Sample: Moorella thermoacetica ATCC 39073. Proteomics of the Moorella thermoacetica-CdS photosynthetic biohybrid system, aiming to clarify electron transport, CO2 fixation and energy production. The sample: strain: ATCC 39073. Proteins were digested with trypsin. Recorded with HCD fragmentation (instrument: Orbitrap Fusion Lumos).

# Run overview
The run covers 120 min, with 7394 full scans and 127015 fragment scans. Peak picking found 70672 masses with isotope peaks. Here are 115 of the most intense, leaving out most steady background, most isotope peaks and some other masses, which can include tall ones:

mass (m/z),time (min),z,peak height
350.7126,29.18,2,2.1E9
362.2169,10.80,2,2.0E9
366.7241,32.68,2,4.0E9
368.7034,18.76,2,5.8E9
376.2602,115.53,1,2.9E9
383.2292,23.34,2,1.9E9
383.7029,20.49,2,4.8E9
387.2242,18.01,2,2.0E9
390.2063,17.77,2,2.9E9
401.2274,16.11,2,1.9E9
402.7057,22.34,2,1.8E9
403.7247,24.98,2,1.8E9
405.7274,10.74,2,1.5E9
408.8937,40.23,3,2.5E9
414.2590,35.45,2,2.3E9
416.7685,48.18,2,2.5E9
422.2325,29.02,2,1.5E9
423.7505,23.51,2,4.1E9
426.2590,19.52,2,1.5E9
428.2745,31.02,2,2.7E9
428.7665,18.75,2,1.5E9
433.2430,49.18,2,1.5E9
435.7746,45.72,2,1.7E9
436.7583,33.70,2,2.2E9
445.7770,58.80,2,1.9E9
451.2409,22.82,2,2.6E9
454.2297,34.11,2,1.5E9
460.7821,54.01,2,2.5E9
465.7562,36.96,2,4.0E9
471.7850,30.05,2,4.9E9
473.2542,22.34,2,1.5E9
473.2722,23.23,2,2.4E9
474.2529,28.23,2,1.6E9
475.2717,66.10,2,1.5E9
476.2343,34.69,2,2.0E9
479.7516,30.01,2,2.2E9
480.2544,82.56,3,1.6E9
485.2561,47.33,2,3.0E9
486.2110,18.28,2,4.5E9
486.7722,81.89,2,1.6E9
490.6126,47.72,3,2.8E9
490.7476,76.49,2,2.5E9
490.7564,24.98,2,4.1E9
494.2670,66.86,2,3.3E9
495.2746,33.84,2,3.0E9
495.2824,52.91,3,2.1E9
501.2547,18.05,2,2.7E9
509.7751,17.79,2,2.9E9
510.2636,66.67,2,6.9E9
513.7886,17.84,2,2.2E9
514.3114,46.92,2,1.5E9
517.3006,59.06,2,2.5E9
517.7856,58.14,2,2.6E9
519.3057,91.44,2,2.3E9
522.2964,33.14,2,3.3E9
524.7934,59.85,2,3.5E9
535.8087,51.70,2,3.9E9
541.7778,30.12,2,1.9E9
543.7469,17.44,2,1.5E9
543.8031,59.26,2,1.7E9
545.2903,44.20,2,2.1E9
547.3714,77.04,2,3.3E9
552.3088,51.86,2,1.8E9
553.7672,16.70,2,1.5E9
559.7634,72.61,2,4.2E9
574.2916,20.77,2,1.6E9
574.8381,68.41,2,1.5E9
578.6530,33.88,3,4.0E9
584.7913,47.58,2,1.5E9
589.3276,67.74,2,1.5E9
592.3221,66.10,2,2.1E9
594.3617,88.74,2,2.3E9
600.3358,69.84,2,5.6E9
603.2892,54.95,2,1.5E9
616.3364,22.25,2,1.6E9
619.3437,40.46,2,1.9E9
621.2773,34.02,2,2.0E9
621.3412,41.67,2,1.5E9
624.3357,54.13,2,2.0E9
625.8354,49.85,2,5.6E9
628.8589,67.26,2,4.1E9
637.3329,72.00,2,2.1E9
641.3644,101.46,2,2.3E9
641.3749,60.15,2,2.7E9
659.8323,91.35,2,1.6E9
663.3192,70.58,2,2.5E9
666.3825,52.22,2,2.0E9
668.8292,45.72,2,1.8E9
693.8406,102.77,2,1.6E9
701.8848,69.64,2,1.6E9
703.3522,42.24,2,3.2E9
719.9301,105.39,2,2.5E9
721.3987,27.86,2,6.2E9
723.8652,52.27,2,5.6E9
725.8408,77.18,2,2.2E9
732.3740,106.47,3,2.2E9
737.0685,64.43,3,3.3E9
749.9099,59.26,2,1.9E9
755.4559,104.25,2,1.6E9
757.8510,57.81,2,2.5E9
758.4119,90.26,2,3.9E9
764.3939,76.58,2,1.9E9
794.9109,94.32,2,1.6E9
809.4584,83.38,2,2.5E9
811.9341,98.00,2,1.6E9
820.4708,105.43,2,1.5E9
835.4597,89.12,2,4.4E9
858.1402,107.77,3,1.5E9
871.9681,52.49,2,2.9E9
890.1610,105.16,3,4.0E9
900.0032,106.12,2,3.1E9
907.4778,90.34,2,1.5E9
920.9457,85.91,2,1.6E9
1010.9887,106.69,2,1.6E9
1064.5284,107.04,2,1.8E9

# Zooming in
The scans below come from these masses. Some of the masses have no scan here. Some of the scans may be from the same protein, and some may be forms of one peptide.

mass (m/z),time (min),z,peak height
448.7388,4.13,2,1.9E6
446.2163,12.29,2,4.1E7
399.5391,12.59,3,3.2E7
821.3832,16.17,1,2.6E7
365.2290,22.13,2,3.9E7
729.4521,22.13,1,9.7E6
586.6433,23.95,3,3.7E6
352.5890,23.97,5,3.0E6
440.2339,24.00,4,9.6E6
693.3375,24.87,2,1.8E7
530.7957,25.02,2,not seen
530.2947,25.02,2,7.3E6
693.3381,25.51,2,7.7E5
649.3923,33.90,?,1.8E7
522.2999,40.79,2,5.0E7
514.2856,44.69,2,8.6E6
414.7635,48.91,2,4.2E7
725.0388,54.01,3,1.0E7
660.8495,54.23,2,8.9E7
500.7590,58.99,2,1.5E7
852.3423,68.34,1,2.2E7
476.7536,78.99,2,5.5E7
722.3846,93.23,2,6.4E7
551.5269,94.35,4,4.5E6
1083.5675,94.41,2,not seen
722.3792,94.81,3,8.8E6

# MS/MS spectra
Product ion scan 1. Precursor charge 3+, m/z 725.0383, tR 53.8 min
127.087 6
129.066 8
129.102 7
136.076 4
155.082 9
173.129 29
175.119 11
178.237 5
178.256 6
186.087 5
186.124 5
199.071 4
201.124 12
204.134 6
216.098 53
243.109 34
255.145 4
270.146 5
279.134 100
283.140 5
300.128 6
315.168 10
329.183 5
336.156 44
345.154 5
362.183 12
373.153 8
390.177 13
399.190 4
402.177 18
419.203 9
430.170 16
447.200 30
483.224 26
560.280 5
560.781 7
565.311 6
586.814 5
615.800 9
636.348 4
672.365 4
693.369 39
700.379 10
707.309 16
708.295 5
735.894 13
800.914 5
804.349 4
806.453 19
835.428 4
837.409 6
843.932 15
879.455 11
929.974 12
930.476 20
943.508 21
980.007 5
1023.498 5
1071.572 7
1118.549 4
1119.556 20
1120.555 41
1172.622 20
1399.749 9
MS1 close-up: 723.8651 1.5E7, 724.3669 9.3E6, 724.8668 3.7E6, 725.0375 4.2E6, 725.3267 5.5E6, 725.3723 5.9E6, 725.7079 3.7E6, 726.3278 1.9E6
Peaks accounted for: 175.119 y1 +R; 565.311 y4 +YQV; 636.348 y5 +A; 693.369 y6 +G; 806.453 y7 +I; 943.508 y8 +H; 1071.572 y9 +Q; 1172.622 y10 +T; 586.814 y10²⁺; 1399.749 y13 +GGI; 700.379 y13²⁺; 735.894 y14²⁺ +A; 843.932 y16²⁺ +SE; 879.455 y17²⁺ +A; 929.974 y18²⁺ +T; 216.098 b2 +TN; 315.168 b3 +V; 835.428 y16-NH3²⁺; 199.071 b2-NH3; 399.190 b4-NH3; 186.087 AGG internal; 329.183 GGIT internal; 136.076 imm Y; 930.476 y18²⁺ iso1
Putative IDs:
#1 TNVTASEAGGITQHIGAYQVR (near certain, 99%)
From: Translation initiation factor IF-2 (infB, Q2RJM5)

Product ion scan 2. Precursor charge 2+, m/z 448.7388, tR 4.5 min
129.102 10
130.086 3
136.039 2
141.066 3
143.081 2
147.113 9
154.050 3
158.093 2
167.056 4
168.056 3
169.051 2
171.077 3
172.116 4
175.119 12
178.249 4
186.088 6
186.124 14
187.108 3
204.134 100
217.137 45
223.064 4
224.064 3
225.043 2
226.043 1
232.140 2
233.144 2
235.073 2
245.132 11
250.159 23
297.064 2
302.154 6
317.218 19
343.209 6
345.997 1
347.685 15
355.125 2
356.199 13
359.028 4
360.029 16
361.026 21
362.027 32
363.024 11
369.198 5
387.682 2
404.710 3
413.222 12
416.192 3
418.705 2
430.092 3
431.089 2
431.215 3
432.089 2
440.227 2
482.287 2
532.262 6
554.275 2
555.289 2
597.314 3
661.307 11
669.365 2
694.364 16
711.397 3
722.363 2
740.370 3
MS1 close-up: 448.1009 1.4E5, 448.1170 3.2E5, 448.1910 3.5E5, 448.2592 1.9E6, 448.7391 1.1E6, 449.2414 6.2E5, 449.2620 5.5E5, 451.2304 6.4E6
Peaks accounted for: 175.119 y1 +R; 343.209 y3 +PA; 250.159 y4²⁺ +R; 711.397 y6 +PD; 356.199 y6²⁺; 413.222 y7²⁺ +N; 186.088 b2 +AN; 554.275 b5 +PDR; 722.363 b7 +PA; 482.287 y4-NH3; 597.314 y5-NH3; 694.364 y6-NH3; 347.685 y6-NH3²⁺; 404.710 y7-NH3²⁺; 158.093 a2; 440.227 prec-NH3²⁺
Putative IDs:
#1 ANPDRPAR (near certain, 98%)
From: Translation initiation factor IF-2 (infB, Q2RJM5)

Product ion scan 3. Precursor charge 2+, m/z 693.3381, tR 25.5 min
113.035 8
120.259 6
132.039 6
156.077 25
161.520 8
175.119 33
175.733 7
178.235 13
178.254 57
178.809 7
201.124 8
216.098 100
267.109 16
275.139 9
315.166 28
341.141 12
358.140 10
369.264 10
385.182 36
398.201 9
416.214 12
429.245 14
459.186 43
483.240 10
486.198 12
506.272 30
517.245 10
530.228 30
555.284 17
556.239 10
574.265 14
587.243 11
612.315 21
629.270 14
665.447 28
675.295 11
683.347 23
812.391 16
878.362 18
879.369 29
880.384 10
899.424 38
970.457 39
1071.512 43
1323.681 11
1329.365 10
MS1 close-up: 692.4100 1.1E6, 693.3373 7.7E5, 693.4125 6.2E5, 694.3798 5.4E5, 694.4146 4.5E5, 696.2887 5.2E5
Compared with scan 1, the neutral mass is about 787.43 Da lighter. Recurring here: that scan's b2 and b3. Shifted by that mass: scan 1's y8 to 156.077 (y1 here), y10 to 385.182 (y3 here), y13 to 612.315 (y6 here).
Peaks accounted for: 156.077 y1 +H; 385.182 y3 +TQ; 555.284 y5 +GI; 612.315 y6 +G; 683.347 y7 +A; 812.391 y8 +E; 899.424 y9 +S; 970.457 y10 +A; 1071.512 y11 +T; 216.098 b2 +TN; 315.166 b3 +V; 416.214 b4 +T; 267.109 y2-NH3; 398.201 b4-H2O; 201.124 VT internal
Putative IDs:
#1 TNVTASEAGGITQH (near certain, 99%)
From: Translation initiation factor IF-2 (infB, Q2RJM5)

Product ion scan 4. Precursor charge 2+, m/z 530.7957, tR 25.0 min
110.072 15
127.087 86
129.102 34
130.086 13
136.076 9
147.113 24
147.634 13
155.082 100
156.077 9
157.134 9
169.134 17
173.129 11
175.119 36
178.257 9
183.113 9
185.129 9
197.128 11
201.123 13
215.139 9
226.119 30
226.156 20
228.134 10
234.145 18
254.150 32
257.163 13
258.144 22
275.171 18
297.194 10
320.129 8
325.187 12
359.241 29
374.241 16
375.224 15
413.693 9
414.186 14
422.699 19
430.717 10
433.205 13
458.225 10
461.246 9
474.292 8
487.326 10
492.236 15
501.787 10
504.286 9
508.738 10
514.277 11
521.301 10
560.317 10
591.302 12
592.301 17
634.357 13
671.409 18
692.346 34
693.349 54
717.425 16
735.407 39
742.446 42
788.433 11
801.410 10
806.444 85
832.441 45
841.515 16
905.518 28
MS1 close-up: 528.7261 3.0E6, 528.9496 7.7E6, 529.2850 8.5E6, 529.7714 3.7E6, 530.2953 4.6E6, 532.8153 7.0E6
Peaks accounted for: 147.113 y1 +K; 275.171 y2 +Q; 374.241 y3 +V; 487.326 y4 +L; 634.357 y5 +M[+15.9949]; 735.407 y6 +T; 806.444 y7 +A; 905.518 y8 +V; 501.787 y9²⁺ +P; 155.082 b2 +GP; 254.150 b3 +V; 325.187 b4 +A; 129.102 y1-H2O; 130.086 y1-NH3; 257.163 y2-H2O; 258.144 y2-NH3; 671.409 y6-CH4SO; 742.446 y7-CH4SO; 788.433 y7-H2O; 841.515 y8-CH4SO; 127.087 a2; 226.156 a3; 297.194 a4; 169.134 PV-CO internal; 197.128 PV internal; 228.134 VQ internal; 320.129 ATM[+15.9949] internal; 461.246 TM[+15.9949]LV internal
Putative IDs:
#1 GPVATM[+15.9949]LVQK at M+1 (very likely, 90%)
From: Translation initiation factor IF-2 (infB, Q2RJM5)

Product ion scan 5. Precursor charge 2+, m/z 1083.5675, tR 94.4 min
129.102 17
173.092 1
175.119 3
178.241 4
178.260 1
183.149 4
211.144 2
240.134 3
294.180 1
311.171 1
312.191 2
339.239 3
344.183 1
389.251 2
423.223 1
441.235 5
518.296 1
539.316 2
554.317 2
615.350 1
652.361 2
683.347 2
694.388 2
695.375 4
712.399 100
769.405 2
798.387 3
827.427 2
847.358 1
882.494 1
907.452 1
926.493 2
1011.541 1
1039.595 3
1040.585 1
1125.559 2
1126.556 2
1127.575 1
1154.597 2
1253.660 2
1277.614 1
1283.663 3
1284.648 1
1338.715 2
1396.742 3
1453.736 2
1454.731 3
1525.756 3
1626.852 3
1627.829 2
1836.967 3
Peaks accounted for: 175.119 y1 +R; 389.251 y3 +TL; 518.296 y4 +E; 615.350 y5 +P; 712.399 y6 +P; 827.427 y7 +D; 926.493 y8 +V; 1039.595 y9 +L; 1154.597 y10 +D; 1283.663 y11 +E; 1396.742 y12 +L; 1525.756 y13 +E; 1626.852 y14 +T; 1836.967 y16 +PI; 539.316 b5; 769.405 b7 +TE; 882.494 b8 +L; 1011.541 b9 +E; 1126.556 b10 +D; 1338.715 b12 +LV; 1453.736 b13 +D; 694.388 y6-H2O; 695.375 y6-NH3; 311.171 b3-H2O; 173.092 a2; 183.149 PI-CO internal; 211.144 PI internal; 294.180 PIT-H2O internal; 312.191 PIT internal; 339.239 KPI internal; 344.183 ITE internal; 441.235 PITE internal; 554.317 PITEL internal; 1454.731 b13 iso1
Putative IDs:
#1 AEKPITELEDLVDPPETLR at M+1 (near certain, 99%)
From: Translation initiation factor IF-2 (infB, Q2RJM5)

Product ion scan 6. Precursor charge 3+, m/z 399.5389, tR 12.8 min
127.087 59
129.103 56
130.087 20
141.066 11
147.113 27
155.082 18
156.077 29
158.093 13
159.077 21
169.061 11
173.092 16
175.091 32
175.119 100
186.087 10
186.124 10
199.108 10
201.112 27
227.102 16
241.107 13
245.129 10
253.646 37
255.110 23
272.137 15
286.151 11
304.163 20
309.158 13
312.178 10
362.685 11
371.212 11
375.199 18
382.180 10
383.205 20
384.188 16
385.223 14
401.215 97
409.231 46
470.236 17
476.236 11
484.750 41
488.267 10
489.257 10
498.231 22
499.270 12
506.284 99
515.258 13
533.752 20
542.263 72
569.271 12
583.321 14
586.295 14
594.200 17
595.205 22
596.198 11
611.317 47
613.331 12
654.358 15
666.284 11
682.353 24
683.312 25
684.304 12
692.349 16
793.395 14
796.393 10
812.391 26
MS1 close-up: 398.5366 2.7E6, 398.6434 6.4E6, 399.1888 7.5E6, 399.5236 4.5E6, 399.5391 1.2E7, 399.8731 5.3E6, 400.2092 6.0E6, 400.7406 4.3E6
Peaks accounted for: 175.119 y1 +R; 304.163 y2 +E; 401.215 y3 +P; 201.112 y3²⁺; 515.258 y4 +N; 586.295 y5 +A; 812.391 y7 +PE; 484.750 y8²⁺ +R; 542.263 y9²⁺ +D; 385.223 b3 +IDR; 611.317 b5 +PE; 682.353 b6 +A; 796.393 b7 +N; 158.093 y1-NH3; 286.151 y2-H2O; 383.205 y3-H2O; 384.188 y3-NH3; 498.231 y4-NH3; 569.271 y5-NH3; 476.236 y8-NH3²⁺; 533.752 y9-NH3²⁺; 583.321 a5; 654.358 a6; 186.087 AN internal; 199.108 PE-CO internal; 227.102 PE internal; 272.137 DR internal
Putative IDs:
#1 IDRPEANPER (near certain, 99%)
From: Translation initiation factor IF-2 (infB, Q2RJM5)
Looks chimeric with: EAAMTGEPPHR (3+, m/z 399.19): 312.178 y2; 409.231 y3; 506.284 y4; 692.349 y6; 793.395 y7

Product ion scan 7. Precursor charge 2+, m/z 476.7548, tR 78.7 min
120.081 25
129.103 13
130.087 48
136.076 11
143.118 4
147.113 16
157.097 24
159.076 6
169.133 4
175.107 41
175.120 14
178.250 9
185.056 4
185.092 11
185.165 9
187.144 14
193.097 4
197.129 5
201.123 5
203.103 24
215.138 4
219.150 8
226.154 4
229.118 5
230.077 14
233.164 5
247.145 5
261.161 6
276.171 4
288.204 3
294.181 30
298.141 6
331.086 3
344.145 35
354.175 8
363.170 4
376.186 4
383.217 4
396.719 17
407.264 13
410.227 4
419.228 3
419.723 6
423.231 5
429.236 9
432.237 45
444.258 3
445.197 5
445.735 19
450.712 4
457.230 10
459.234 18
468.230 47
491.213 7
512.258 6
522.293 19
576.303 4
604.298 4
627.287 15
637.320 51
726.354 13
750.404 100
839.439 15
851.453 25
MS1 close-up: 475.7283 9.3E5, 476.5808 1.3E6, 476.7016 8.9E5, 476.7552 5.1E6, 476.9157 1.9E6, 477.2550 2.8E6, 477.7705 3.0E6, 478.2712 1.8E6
Peaks accounted for: 147.113 y1 +K; 294.181 y2 +F; 407.264 y3 +L; 522.293 y4 +D; 637.320 y5 +D; 750.404 y6 +L; 851.453 y7 +T; 203.103 b2 +TT; 129.103 y1-H2O; 130.087 y1-NH3; 276.171 y2-H2O; 185.092 b2-H2O; 175.107 a2; 187.144 TL-CO internal; 197.129 TL-H2O internal; 201.123 LD-CO internal; 215.138 TL internal; 229.118 LD internal; 233.164 LF-CO internal; 261.161 LF internal; 344.145 LDD internal; 376.186 DLF internal; 457.230 LDDL internal; 491.213 DDLF internal; 120.081 imm F
Putative IDs:
#1 TTLDDLFK (near certain, 99%)
From: Translation initiation factor IF-2 (infB, Q2RJM5)

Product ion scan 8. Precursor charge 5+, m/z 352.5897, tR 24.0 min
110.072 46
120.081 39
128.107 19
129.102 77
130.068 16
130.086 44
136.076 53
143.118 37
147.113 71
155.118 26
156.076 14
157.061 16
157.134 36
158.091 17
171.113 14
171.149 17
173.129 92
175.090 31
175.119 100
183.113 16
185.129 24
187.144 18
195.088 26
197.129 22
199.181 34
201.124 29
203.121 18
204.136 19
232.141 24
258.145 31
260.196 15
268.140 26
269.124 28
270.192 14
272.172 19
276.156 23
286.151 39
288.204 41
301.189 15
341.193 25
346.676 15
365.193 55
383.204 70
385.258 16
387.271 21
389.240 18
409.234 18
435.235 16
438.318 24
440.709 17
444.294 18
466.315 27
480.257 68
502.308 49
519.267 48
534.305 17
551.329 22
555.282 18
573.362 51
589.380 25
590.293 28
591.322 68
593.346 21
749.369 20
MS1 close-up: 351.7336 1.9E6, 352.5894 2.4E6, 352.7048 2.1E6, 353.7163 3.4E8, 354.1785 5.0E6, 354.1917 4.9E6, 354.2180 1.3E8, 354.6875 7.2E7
Peaks accounted for: 147.113 y1 +K; 204.136 y2 +G; 341.193 y3 +H; 346.676 y6²⁺ +HVD; 749.369 y7 +G; 440.709 y8²⁺ +M; 286.151 b2 +ER; 383.204 b3 +P; 480.257 b4 +P; 129.102 y1-H2O; 130.086 y1-NH3; 268.140 b2-H2O; 269.124 b2-NH3; 365.193 b3-H2O; 110.072 imm H
Putative IDs:
#1 ERPPVVTVMGHVDHGK at M+1 (near certain, 99%)
From: Translation initiation factor IF-2 (infB, Q2RJM5)

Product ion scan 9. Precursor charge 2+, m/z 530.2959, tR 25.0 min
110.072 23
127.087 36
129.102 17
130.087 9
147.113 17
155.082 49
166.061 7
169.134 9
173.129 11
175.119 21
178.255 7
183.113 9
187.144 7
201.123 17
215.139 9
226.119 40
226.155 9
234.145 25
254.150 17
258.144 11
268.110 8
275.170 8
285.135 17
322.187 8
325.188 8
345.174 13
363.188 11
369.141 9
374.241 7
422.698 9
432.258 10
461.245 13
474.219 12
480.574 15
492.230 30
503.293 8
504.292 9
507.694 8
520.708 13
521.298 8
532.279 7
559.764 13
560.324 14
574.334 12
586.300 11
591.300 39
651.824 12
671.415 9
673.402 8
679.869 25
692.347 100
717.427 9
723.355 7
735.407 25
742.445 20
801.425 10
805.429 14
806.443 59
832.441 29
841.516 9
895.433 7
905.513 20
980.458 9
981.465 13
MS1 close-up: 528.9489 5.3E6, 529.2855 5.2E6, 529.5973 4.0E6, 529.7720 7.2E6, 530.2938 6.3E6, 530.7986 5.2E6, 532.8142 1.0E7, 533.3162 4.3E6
Peaks accounted for: 147.113 y1 +K; 275.170 y2 +Q; 374.241 y3 +V; 735.407 y6 +TM[+15.9949]L; 806.443 y7 +A; 905.513 y8 +V; 155.082 b2 +GP; 254.150 b3 +V; 325.188 b4 +A; 129.102 y1-H2O; 130.087 y1-NH3; 258.144 y2-NH3; 742.445 y7-CH4SO; 841.516 y8-CH4SO; 127.087 a2; 226.155 a3; 521.298 prec-H2O²⁺; 461.245 TM[+15.9949]LV internal
Putative IDs:
#1 GPVATM[+15.9949]LVQK (near certain, 99%)
From: Translation initiation factor IF-2 (infB, Q2RJM5)
Looks chimeric with: EVTERPEAVAAGTVR (3+, m/z 528.95): 175.119 y1; 432.258 y4; 503.293 y5; 574.334 y6; 673.402 y7

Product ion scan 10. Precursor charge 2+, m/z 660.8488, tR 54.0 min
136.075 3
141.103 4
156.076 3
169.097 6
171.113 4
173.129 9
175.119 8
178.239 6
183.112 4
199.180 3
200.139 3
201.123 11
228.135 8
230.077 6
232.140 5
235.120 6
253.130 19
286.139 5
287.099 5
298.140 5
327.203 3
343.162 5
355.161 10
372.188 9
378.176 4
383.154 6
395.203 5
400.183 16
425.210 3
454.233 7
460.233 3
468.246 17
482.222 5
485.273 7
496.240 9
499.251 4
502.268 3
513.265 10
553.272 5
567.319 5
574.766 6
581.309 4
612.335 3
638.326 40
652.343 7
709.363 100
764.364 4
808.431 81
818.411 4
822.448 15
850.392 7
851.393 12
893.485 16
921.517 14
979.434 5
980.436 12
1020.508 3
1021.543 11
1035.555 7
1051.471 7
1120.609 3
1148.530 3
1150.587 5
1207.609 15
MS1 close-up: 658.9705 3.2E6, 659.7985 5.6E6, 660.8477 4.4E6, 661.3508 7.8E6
Peaks accounted for: 175.119 y1 +R; 232.140 y2 +G; 395.203 y3 +Y; 581.309 y5 +SV; 638.326 y6 +G; 709.363 y7 +A; 808.431 y8 +V; 921.517 y9 +L; 1035.555 y10 +N; 1150.587 y11 +D; 1207.609 y12 +G; 171.113 b2 +IG; 286.139 b3 +D; 400.183 b4 +N; 513.265 b5 +L; 612.335 b6 +V; 378.176 y3-NH3; 383.154 b4-NH3; 496.240 b5-NH3; 372.188 a4; 485.273 a5; 200.139 NL-CO internal; 228.135 NL internal; 230.077 DN internal; 287.099 GDN internal; 327.203 NLV internal; 343.162 DNL internal; 136.075 imm Y
Putative IDs:
#1 IGDNLVAGSVYGR (near certain, 99%)
From: Translation initiation factor IF-2 (infB, Q2RJM5)

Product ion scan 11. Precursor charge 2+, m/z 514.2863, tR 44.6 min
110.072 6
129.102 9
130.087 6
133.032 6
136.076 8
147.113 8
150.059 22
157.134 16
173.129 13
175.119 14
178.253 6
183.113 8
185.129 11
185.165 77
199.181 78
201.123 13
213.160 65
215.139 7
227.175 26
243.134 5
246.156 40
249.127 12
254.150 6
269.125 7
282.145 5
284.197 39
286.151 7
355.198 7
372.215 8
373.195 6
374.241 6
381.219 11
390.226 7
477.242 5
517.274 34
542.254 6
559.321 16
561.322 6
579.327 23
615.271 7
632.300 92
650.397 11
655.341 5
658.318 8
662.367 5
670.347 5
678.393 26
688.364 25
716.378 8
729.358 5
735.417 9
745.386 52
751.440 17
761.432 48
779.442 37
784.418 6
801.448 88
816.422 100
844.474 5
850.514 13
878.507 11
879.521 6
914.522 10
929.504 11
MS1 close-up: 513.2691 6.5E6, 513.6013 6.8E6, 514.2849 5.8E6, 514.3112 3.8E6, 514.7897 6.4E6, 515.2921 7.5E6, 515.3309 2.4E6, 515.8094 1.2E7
Peaks accounted for: 150.059 y1 +M; 249.127 y2 +V; 286.151 b2 +ER; 579.327 b5 +PPV; 678.393 b6 +V; 779.442 b7 +T; 390.226 b7²⁺; 878.507 b8 +V; 269.125 b2-NH3; 761.432 b7-H2O; 381.219 b7-H2O²⁺; 650.397 a6; 850.514 a8
Putative IDs:
#1 ERPPVVTVM (near certain, 99%)
From: Translation initiation factor IF-2 (infB, Q2RJM5)

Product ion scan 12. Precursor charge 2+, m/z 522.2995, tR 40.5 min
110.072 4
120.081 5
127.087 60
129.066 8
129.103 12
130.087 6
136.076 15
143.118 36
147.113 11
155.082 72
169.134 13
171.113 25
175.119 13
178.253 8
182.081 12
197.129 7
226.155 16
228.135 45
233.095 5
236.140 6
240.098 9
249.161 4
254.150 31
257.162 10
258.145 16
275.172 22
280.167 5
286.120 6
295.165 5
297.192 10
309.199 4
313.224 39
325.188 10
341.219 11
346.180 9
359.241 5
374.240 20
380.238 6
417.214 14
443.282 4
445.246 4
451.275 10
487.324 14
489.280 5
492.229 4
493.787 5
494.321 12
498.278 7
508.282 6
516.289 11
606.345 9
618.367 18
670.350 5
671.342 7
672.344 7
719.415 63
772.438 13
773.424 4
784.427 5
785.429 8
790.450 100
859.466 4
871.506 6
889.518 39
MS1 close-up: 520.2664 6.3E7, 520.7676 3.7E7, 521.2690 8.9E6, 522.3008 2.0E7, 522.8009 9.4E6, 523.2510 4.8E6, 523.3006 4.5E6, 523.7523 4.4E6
Compared with scan 9, this peptide measures about 15.99 Da lighter. Recurring here: that scan's b2, b3, b4, y1, y2 and y3. Moved by the same mass: that scan's y6 to 719.415, y7 to 790.450, y8 to 889.518.
Peaks accounted for: 147.113 y1 +K; 275.172 y2 +Q; 374.240 y3 +V; 487.324 y4 +L; 618.367 y5 +M; 719.415 y6 +T; 790.450 y7 +A; 889.518 y8 +V; 493.787 y9²⁺ +P; 155.082 b2 +GP; 254.150 b3 +V; 325.188 b4 +A; 129.103 y1-H2O; 130.087 y1-NH3; 257.162 y2-H2O; 258.145 y2-NH3; 772.438 y7-H2O; 773.424 y7-NH3; 871.506 y8-H2O; 236.140 b3-H2O; 127.087 a2; 226.155 a3; 297.192 a4; 143.118 VA-CO internal; 169.134 PV-CO internal; 171.113 VA internal; 197.129 PV internal; 228.135 VQ internal; 233.095 TM internal; 341.219 LVQ internal; 346.180 TML internal; 417.214 ATML internal; 445.246 TMLV internal
Putative IDs:
#1 GPVATMLVQK (near certain, 99%)
From: Translation initiation factor IF-2 (infB, Q2RJM5)

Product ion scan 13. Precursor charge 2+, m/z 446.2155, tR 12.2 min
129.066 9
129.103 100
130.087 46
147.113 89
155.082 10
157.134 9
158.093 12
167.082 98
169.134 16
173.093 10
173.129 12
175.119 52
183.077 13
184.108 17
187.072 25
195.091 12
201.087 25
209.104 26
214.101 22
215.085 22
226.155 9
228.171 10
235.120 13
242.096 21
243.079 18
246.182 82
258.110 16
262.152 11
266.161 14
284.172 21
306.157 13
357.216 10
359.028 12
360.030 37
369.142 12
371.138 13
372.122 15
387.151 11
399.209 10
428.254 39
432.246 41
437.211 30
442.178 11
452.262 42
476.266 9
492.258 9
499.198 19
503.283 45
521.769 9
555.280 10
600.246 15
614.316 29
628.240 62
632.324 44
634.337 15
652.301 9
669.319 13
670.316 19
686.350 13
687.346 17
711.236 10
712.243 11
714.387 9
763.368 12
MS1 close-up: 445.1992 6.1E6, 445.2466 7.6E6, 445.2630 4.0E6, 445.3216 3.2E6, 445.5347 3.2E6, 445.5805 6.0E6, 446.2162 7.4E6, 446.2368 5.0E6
Peaks accounted for: 147.113 y1 +K; 246.182 y2 +V; 432.246 y4 +GE; 503.283 y5 +A; 632.324 y6 +E; 763.368 y7 +M; 129.103 y1-H2O; 130.087 y1-NH3; 228.171 y2-H2O; 357.216 y3-H2O; 614.316 y6-H2O; 242.096 b2-H2O; 243.079 b2-NH3; 371.138 b3-H2O; 372.122 b3-NH3; 442.178 b4-H2O; 499.198 b5-H2O; 628.240 b6-H2O; 437.211 prec-H2O²⁺; 258.110 EAG internal; 387.151 EAGE internal
Putative IDs:
#1 QMEAGEVK (near certain, 99%)
From: Translation initiation factor IF-2 (infB, Q2RJM5)

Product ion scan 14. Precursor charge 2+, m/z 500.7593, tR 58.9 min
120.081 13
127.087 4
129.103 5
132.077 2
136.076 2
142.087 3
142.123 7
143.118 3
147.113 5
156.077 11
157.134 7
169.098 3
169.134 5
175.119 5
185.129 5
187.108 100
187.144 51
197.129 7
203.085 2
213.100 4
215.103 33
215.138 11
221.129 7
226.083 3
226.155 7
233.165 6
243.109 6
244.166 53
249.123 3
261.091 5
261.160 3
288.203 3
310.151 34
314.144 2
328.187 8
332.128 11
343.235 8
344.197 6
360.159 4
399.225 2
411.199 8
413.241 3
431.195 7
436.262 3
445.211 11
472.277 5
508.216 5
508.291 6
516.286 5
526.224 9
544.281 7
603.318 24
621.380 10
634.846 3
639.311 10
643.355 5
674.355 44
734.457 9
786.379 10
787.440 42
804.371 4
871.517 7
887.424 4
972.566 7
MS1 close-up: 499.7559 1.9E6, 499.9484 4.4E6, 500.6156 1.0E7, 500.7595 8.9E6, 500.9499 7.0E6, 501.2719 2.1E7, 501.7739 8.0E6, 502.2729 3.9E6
Peaks accounted for: 156.077 y1 +H; 213.100 y2 +G; 310.151 y3 +P; 411.199 y4 +T; 526.224 y5 +D; 639.311 y6 +L; 786.379 y7 +F; 887.424 y8 +T; 215.138 b2 +IT; 508.216 y5-H2O; 197.129 b2-H2O; 344.197 b3-H2O; 187.144 a2; 120.081 imm F
Putative IDs:
#1 ITFLDTPGH (near certain, 99%)
From: Translation initiation factor IF-2 (infB, Q2RJM5)

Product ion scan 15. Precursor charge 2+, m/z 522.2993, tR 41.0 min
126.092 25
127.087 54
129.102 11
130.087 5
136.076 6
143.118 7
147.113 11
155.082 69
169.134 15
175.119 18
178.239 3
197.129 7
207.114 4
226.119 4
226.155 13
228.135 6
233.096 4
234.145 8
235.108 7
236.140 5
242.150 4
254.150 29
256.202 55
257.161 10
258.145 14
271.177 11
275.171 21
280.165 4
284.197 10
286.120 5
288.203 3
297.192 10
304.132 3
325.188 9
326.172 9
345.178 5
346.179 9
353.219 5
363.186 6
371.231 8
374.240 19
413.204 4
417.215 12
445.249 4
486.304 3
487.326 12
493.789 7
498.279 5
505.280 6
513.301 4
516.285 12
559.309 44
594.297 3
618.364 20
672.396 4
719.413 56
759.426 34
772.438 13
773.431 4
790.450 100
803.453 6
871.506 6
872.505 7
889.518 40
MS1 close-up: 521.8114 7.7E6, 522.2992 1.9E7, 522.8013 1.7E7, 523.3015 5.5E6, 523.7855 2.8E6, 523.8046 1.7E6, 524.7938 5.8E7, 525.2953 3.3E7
The same precursor as scan 12. Recurring here: that scan's y2, y3, y4, y5, y6, y7, y8 and y9²⁺.
Peaks accounted for: 147.113 y1 +K; 275.171 y2 +Q; 374.240 y3 +V; 487.326 y4 +L; 618.364 y5 +M; 719.413 y6 +T; 790.450 y7 +A; 889.518 y8 +V; 493.789 y9²⁺ +P; 155.082 b2 +GP; 254.150 b3 +V; 325.188 b4 +A; 129.102 y1-H2O; 130.087 y1-NH3; 257.161 y2-H2O; 258.145 y2-NH3; 772.438 y7-H2O; 871.506 y8-H2O; 236.140 b3-H2O; 127.087 a2; 226.155 a3; 297.192 a4; 169.134 PV-CO internal; 197.129 PV internal; 228.135 VQ internal; 233.096 TM internal; 286.120 ATM-H2O internal; 304.132 ATM internal; 346.179 TML internal; 417.215 ATML internal; 445.249 TMLV internal
Putative IDs:
#1 GPVATMLVQK (near certain, 99%)
From: Translation initiation factor IF-2 (infB, Q2RJM5)

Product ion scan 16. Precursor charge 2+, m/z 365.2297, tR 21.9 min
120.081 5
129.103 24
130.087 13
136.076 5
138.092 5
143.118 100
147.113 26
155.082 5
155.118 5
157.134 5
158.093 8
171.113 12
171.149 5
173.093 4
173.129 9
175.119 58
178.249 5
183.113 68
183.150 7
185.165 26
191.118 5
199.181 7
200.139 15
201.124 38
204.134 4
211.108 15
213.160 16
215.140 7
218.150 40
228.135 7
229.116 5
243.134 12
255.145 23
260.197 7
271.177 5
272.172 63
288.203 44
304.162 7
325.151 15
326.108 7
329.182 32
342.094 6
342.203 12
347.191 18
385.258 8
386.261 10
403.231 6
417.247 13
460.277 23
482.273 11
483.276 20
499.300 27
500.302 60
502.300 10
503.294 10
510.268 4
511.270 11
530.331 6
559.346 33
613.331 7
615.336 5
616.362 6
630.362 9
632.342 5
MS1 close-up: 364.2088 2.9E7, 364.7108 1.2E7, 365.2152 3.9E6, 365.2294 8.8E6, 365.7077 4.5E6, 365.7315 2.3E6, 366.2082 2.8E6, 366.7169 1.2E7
Peaks accounted for: 147.113 y1 +K; 218.150 y2 +A; 347.191 y3 +E; 460.277 y4 +I; 559.346 y5 +V; 171.113 b2 +GI; 129.103 y1-H2O; 130.087 y1-NH3; 200.139 y2-H2O; 201.124 y2-NH3; 329.182 y3-H2O; 143.118 a2; 342.203 VIE internal
Putative IDs:
#1 GIVIEAK (very likely, 85%)
#2 something else (long shot, 15%)
From: Translation initiation factor IF-2 (infB, Q2RJM5)

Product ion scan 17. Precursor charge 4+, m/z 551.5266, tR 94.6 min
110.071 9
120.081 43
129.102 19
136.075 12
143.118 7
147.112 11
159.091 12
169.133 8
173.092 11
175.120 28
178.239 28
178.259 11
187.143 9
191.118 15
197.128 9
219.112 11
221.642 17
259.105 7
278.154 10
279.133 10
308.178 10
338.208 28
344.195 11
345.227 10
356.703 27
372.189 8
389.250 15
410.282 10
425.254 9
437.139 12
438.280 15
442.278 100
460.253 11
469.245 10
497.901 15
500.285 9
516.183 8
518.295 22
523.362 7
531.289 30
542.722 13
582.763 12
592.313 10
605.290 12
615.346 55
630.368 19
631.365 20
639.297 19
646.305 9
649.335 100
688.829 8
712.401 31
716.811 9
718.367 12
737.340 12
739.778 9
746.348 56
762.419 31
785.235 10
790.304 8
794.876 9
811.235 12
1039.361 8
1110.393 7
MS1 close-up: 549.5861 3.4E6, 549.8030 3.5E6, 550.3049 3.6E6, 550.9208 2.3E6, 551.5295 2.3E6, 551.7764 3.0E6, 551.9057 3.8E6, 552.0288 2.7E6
Peaks accounted for: 175.120 y1 +R; 389.250 y3 +TL; 518.295 y4 +E; 615.346 y5 +P; 308.178 y5²⁺; 712.401 y6 +P; 356.703 y6²⁺; 582.763 b10²⁺; 639.297 b11²⁺ +L; 688.829 b12²⁺ +V; 746.348 b13²⁺ +D; 794.876 b14²⁺ +P; 500.285 y4-H2O; 737.340 b13-H2O²⁺; 173.092 a2
Putative IDs:
#1 AEKPITELEDLVDPPETLR with a calcium ion in place of two protons (+37.947 Da); the site is not settled (toss-up, 40%)
#2 something else (toss-up, 60%)
From: Translation initiation factor IF-2 (infB, Q2RJM5), if the peptide is right

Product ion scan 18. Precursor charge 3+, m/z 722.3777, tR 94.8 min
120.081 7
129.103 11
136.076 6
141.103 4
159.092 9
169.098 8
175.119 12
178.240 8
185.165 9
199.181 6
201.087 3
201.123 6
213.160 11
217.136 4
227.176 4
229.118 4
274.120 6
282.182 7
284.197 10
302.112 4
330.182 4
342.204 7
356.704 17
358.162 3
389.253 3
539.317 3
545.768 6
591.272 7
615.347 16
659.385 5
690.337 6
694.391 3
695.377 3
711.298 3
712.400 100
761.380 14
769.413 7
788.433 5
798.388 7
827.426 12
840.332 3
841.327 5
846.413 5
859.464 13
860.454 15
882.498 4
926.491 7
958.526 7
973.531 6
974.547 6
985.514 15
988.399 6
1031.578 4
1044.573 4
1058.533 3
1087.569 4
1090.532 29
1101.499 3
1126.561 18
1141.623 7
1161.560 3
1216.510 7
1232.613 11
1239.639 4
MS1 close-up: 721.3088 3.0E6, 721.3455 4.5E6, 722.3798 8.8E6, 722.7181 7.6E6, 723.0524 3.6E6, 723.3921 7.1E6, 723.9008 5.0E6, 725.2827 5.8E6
Peaks accounted for: 175.119 y1 +R; 389.253 y3 +TL; 615.347 y5 +PE; 712.400 y6 +P; 356.704 y6²⁺; 827.426 y7 +D; 926.491 y8 +V; 201.087 b2 +AE; 539.317 b5 +KPI; 769.413 b7 +TE; 882.498 b8 +L; 1126.561 b10 +ED; 1239.639 b11 +L; 694.391 y6-H2O; 695.377 y6-NH3; 358.162 LED internal
Putative IDs:
#1 AEKPITELEDLVDPPETLR (very likely, 90%)
From: Translation initiation factor IF-2 (infB, Q2RJM5)
Looks chimeric with: DWPALVAVGEETR (2+, m/z 721.87): 302.112 b2; 591.272 y5; 761.380 y7; 860.454 y8; 973.531 y9; 1044.573 y10; 1141.623 y11

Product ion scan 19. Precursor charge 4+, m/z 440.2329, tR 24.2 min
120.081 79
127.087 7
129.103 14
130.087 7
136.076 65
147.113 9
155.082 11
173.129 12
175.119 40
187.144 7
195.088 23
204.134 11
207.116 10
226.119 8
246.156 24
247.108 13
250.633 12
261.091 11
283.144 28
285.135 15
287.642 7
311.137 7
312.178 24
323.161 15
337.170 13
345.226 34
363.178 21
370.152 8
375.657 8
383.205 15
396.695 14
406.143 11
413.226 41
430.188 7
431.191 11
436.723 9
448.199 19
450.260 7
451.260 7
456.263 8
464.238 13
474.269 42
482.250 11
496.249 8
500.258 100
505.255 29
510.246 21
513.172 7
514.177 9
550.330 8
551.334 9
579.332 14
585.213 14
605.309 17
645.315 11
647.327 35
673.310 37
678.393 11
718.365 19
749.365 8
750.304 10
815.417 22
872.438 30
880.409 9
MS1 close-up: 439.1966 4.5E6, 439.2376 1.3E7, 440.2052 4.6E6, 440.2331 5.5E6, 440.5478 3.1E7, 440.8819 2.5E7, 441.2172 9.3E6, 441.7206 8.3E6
Relative to scan 11, the neutral mass is about 730.34 Da heavier. Recurring here: scan 11's b5 and b6. Shifted by that mass: that scan's y1 to 880.409 (y8 here).
Peaks accounted for: 147.113 y1 +K; 204.134 y2 +G; 749.365 y7; 880.409 y8 +M; 383.205 b3 +ERP; 579.332 b5 +PV; 678.393 b6 +V; 129.103 y1-H2O; 130.087 y1-NH3; 551.334 a5
Putative IDs:
#1 ERPPVVTVMGHVDHGK (very likely, 90%)
From: Translation initiation factor IF-2 (infB, Q2RJM5)
Looks chimeric with: YFHGPAFSTHR (3+, m/z 440.55): 175.119 y1; 311.137 b2; 312.178 y2; 413.226 y3; 448.199 b3; 500.258 y4; 647.327 y5; 673.310 b6; 718.365 y6; 815.417 y7; 872.438 y8

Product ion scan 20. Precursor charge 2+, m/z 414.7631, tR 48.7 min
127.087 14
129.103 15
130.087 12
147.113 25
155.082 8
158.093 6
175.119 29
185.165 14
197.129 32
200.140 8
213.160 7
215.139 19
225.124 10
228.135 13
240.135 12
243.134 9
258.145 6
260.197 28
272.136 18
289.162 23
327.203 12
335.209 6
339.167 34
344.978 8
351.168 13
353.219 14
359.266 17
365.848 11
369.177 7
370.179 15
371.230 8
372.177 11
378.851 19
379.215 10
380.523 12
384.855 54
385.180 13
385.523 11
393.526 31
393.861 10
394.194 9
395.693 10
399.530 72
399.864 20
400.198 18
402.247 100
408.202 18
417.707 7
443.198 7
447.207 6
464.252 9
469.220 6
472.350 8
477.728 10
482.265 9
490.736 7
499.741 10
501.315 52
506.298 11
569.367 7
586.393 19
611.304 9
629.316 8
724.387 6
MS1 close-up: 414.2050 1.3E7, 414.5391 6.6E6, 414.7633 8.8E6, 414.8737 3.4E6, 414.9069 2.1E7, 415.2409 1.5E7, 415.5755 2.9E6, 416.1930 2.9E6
Peaks accounted for: 147.113 y1 +K; 260.197 y2 +I; 359.266 y3 +V; 472.350 y4 +L; 586.393 y5 +N; 243.134 b2 +EL; 129.103 y1-H2O; 130.087 y1-NH3; 569.367 y5-NH3; 225.124 b2-H2O; 339.167 b3-H2O; 215.139 a2
Putative IDs:
#1 ELNLVIK (near certain, 99%)
From: Translation initiation factor IF-2 (infB, Q2RJM5)

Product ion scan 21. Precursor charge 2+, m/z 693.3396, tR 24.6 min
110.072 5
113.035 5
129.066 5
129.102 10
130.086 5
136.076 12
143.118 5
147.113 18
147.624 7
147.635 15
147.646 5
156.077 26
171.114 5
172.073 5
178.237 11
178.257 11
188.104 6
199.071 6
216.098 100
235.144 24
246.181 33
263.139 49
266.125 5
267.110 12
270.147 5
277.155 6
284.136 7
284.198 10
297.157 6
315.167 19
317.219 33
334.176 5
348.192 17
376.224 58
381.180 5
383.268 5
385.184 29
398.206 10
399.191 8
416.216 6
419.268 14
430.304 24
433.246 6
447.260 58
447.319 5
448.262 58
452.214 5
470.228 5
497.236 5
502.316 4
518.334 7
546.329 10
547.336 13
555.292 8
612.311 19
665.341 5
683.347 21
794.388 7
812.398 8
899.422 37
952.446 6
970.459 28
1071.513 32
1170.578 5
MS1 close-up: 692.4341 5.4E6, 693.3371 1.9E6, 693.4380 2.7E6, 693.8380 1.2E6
Same precursor as scan 3. Recurring here: scan 3's y3, y5, y6, y7, y8, y9, y10 and y11.
Peaks accounted for: 156.077 y1 +H; 284.136 y2 +Q; 385.184 y3 +T; 555.292 y5 +GI; 612.311 y6 +G; 683.347 y7 +A; 812.398 y8 +E; 899.422 y9 +S; 970.459 y10 +A; 1071.513 y11 +T; 1170.578 y12 +V; 216.098 b2 +TN; 315.167 b3 +V; 416.216 b4 +T; 266.125 y2-H2O; 267.110 y2-NH3; 665.341 y7-H2O; 794.388 y8-H2O; 952.446 y10-H2O; 199.071 b2-NH3; 297.157 b3-H2O; 398.206 b4-H2O; 399.191 b4-NH3; 470.228 b5-NH3; 188.104 a2; 129.066 AG internal; 143.118 GI-CO internal; 171.114 GI internal; 110.072 imm H
Putative IDs:
#1 TNVTASEAGGITQH (near certain, 99%)
From: Translation initiation factor IF-2 (infB, Q2RJM5)

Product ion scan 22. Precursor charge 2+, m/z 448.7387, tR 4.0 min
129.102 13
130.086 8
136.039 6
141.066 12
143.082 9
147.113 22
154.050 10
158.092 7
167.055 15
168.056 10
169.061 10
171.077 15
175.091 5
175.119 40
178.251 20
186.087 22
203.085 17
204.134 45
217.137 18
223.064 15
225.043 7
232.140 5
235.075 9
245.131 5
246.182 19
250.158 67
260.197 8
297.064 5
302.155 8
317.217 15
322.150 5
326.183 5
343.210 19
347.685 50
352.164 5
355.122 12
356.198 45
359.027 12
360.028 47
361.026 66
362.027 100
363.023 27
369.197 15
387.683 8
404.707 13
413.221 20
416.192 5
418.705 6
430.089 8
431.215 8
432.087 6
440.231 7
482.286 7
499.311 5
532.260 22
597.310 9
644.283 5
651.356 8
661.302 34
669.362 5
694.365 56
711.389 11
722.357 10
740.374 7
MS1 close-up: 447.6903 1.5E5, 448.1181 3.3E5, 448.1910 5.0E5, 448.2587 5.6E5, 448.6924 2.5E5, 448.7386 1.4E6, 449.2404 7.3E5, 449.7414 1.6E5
Same precursor as scan 2 and at about the same time. Recurring here: that scan's b2, b7, y1, y3, y4²⁺, y6, y6²⁺ and y7²⁺.
Peaks accounted for: 175.119 y1 +R; 343.210 y3 +PA; 499.311 y4 +R; 250.158 y4²⁺; 711.389 y6 +PD; 356.198 y6²⁺; 413.221 y7²⁺ +N; 186.087 b2 +AN; 722.357 b7; 326.183 y3-NH3; 482.286 y4-NH3; 597.310 y5-NH3; 694.365 y6-NH3; 347.685 y6-NH3²⁺; 404.707 y7-NH3²⁺; 169.061 b2-NH3; 158.092 a2
Putative IDs:
#1 ANPDRPAR (very likely, 95%)
From: Translation initiation factor IF-2 (infB, Q2RJM5)

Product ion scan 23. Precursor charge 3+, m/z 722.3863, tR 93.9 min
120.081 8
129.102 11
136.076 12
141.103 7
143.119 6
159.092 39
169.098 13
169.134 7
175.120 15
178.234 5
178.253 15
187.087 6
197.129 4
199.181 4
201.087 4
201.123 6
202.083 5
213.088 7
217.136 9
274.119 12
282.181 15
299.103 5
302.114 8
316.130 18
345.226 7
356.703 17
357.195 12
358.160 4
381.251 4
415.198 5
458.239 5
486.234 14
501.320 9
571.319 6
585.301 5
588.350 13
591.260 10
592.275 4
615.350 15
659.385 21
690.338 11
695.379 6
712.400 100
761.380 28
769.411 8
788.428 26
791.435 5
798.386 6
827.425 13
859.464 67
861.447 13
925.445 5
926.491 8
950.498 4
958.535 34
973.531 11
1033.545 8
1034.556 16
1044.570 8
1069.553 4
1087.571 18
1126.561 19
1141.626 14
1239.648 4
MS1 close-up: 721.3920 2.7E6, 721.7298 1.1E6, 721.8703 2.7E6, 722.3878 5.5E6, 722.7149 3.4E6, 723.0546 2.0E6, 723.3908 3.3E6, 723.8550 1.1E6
Same precursor as scan 18. The peaks in common include that scan's b10, b11, y1, y5, y6, y6²⁺, y7 and y8.
Peaks accounted for: 175.120 y1 +R; 615.350 y5; 712.400 y6 +P; 356.703 y6²⁺; 827.425 y7 +D; 926.491 y8 +V; 201.087 b2 +AE; 769.411 b7; 1126.561 b10 +LED; 1239.648 b11 +L; 695.379 y6-NH3; 861.447 y15-H2O²⁺; 358.160 LED internal
Putative IDs:
#1 AEKPITELEDLVDPPETLR (very likely, 90%)
From: Translation initiation factor IF-2 (infB, Q2RJM5)
Looks chimeric with: GLWEVAEASGVGLR (2+, m/z 722.38): 345.226 y3; 357.195 b3; 486.234 b4; 585.301 b5; 588.350 y6; 659.385 y7; 788.428 y8; 859.464 y9; 958.535 y10; 1087.571 y11

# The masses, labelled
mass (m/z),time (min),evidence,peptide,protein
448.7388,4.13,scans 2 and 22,ANPDRPAR,infB
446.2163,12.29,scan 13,QMEAGEVK,infB
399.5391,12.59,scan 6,IDRPEANPER,infB
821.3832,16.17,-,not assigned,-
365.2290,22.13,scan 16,GIVIEAK,infB
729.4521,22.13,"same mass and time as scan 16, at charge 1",GIVIEAK,infB
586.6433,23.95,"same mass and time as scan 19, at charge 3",ERPPVVTVMGHVDHGK,infB
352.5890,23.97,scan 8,ERPPVVTVMGHVDHGK at M+1,infB
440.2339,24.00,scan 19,ERPPVVTVMGHVDHGK,infB
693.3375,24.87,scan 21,TNVTASEAGGITQH,infB
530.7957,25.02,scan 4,GPVATM[+15.9949]LVQK at M+1,infB
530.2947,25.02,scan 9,GPVATM[+15.9949]LVQK,infB
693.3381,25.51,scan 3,TNVTASEAGGITQH,infB
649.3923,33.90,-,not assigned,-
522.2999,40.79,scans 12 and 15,GPVATMLVQK,infB
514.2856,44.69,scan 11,ERPPVVTVM,infB
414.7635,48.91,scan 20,ELNLVIK,infB
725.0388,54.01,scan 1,TNVTASEAGGITQHIGAYQVR,infB
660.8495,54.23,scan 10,IGDNLVAGSVYGR,infB
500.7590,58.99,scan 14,ITFLDTPGH,infB
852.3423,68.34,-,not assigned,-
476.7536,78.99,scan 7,TTLDDLFK,infB
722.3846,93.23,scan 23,AEKPITELEDLVDPPETLR,infB
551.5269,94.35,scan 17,"AEKPITELEDLVDPPETLR, carrying a calcium ion in place of two protons (+37.947 Da) at an undetermined site (only a guess)","infB, if the peptide is right"
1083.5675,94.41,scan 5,AEKPITELEDLVDPPETLR at M+1,infB
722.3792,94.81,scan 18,AEKPITELEDLVDPPETLR,infB

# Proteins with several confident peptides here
- Scans 1, 2, 3, 4, 5, 6, 7, 8, 9, 10, 11, 12, 13, 14, 15, 16, 18, 19, 20, 21, 22 and 23: 14 peptides of Translation initiation factor IF-2 (infB, Q2RJM5). These scans cover residues 384-418, 428-448, 454-462, 514-523, 573-587, 593-602, 607-619 and 686-708 of its 903 residues. Scan 17 may belong here too.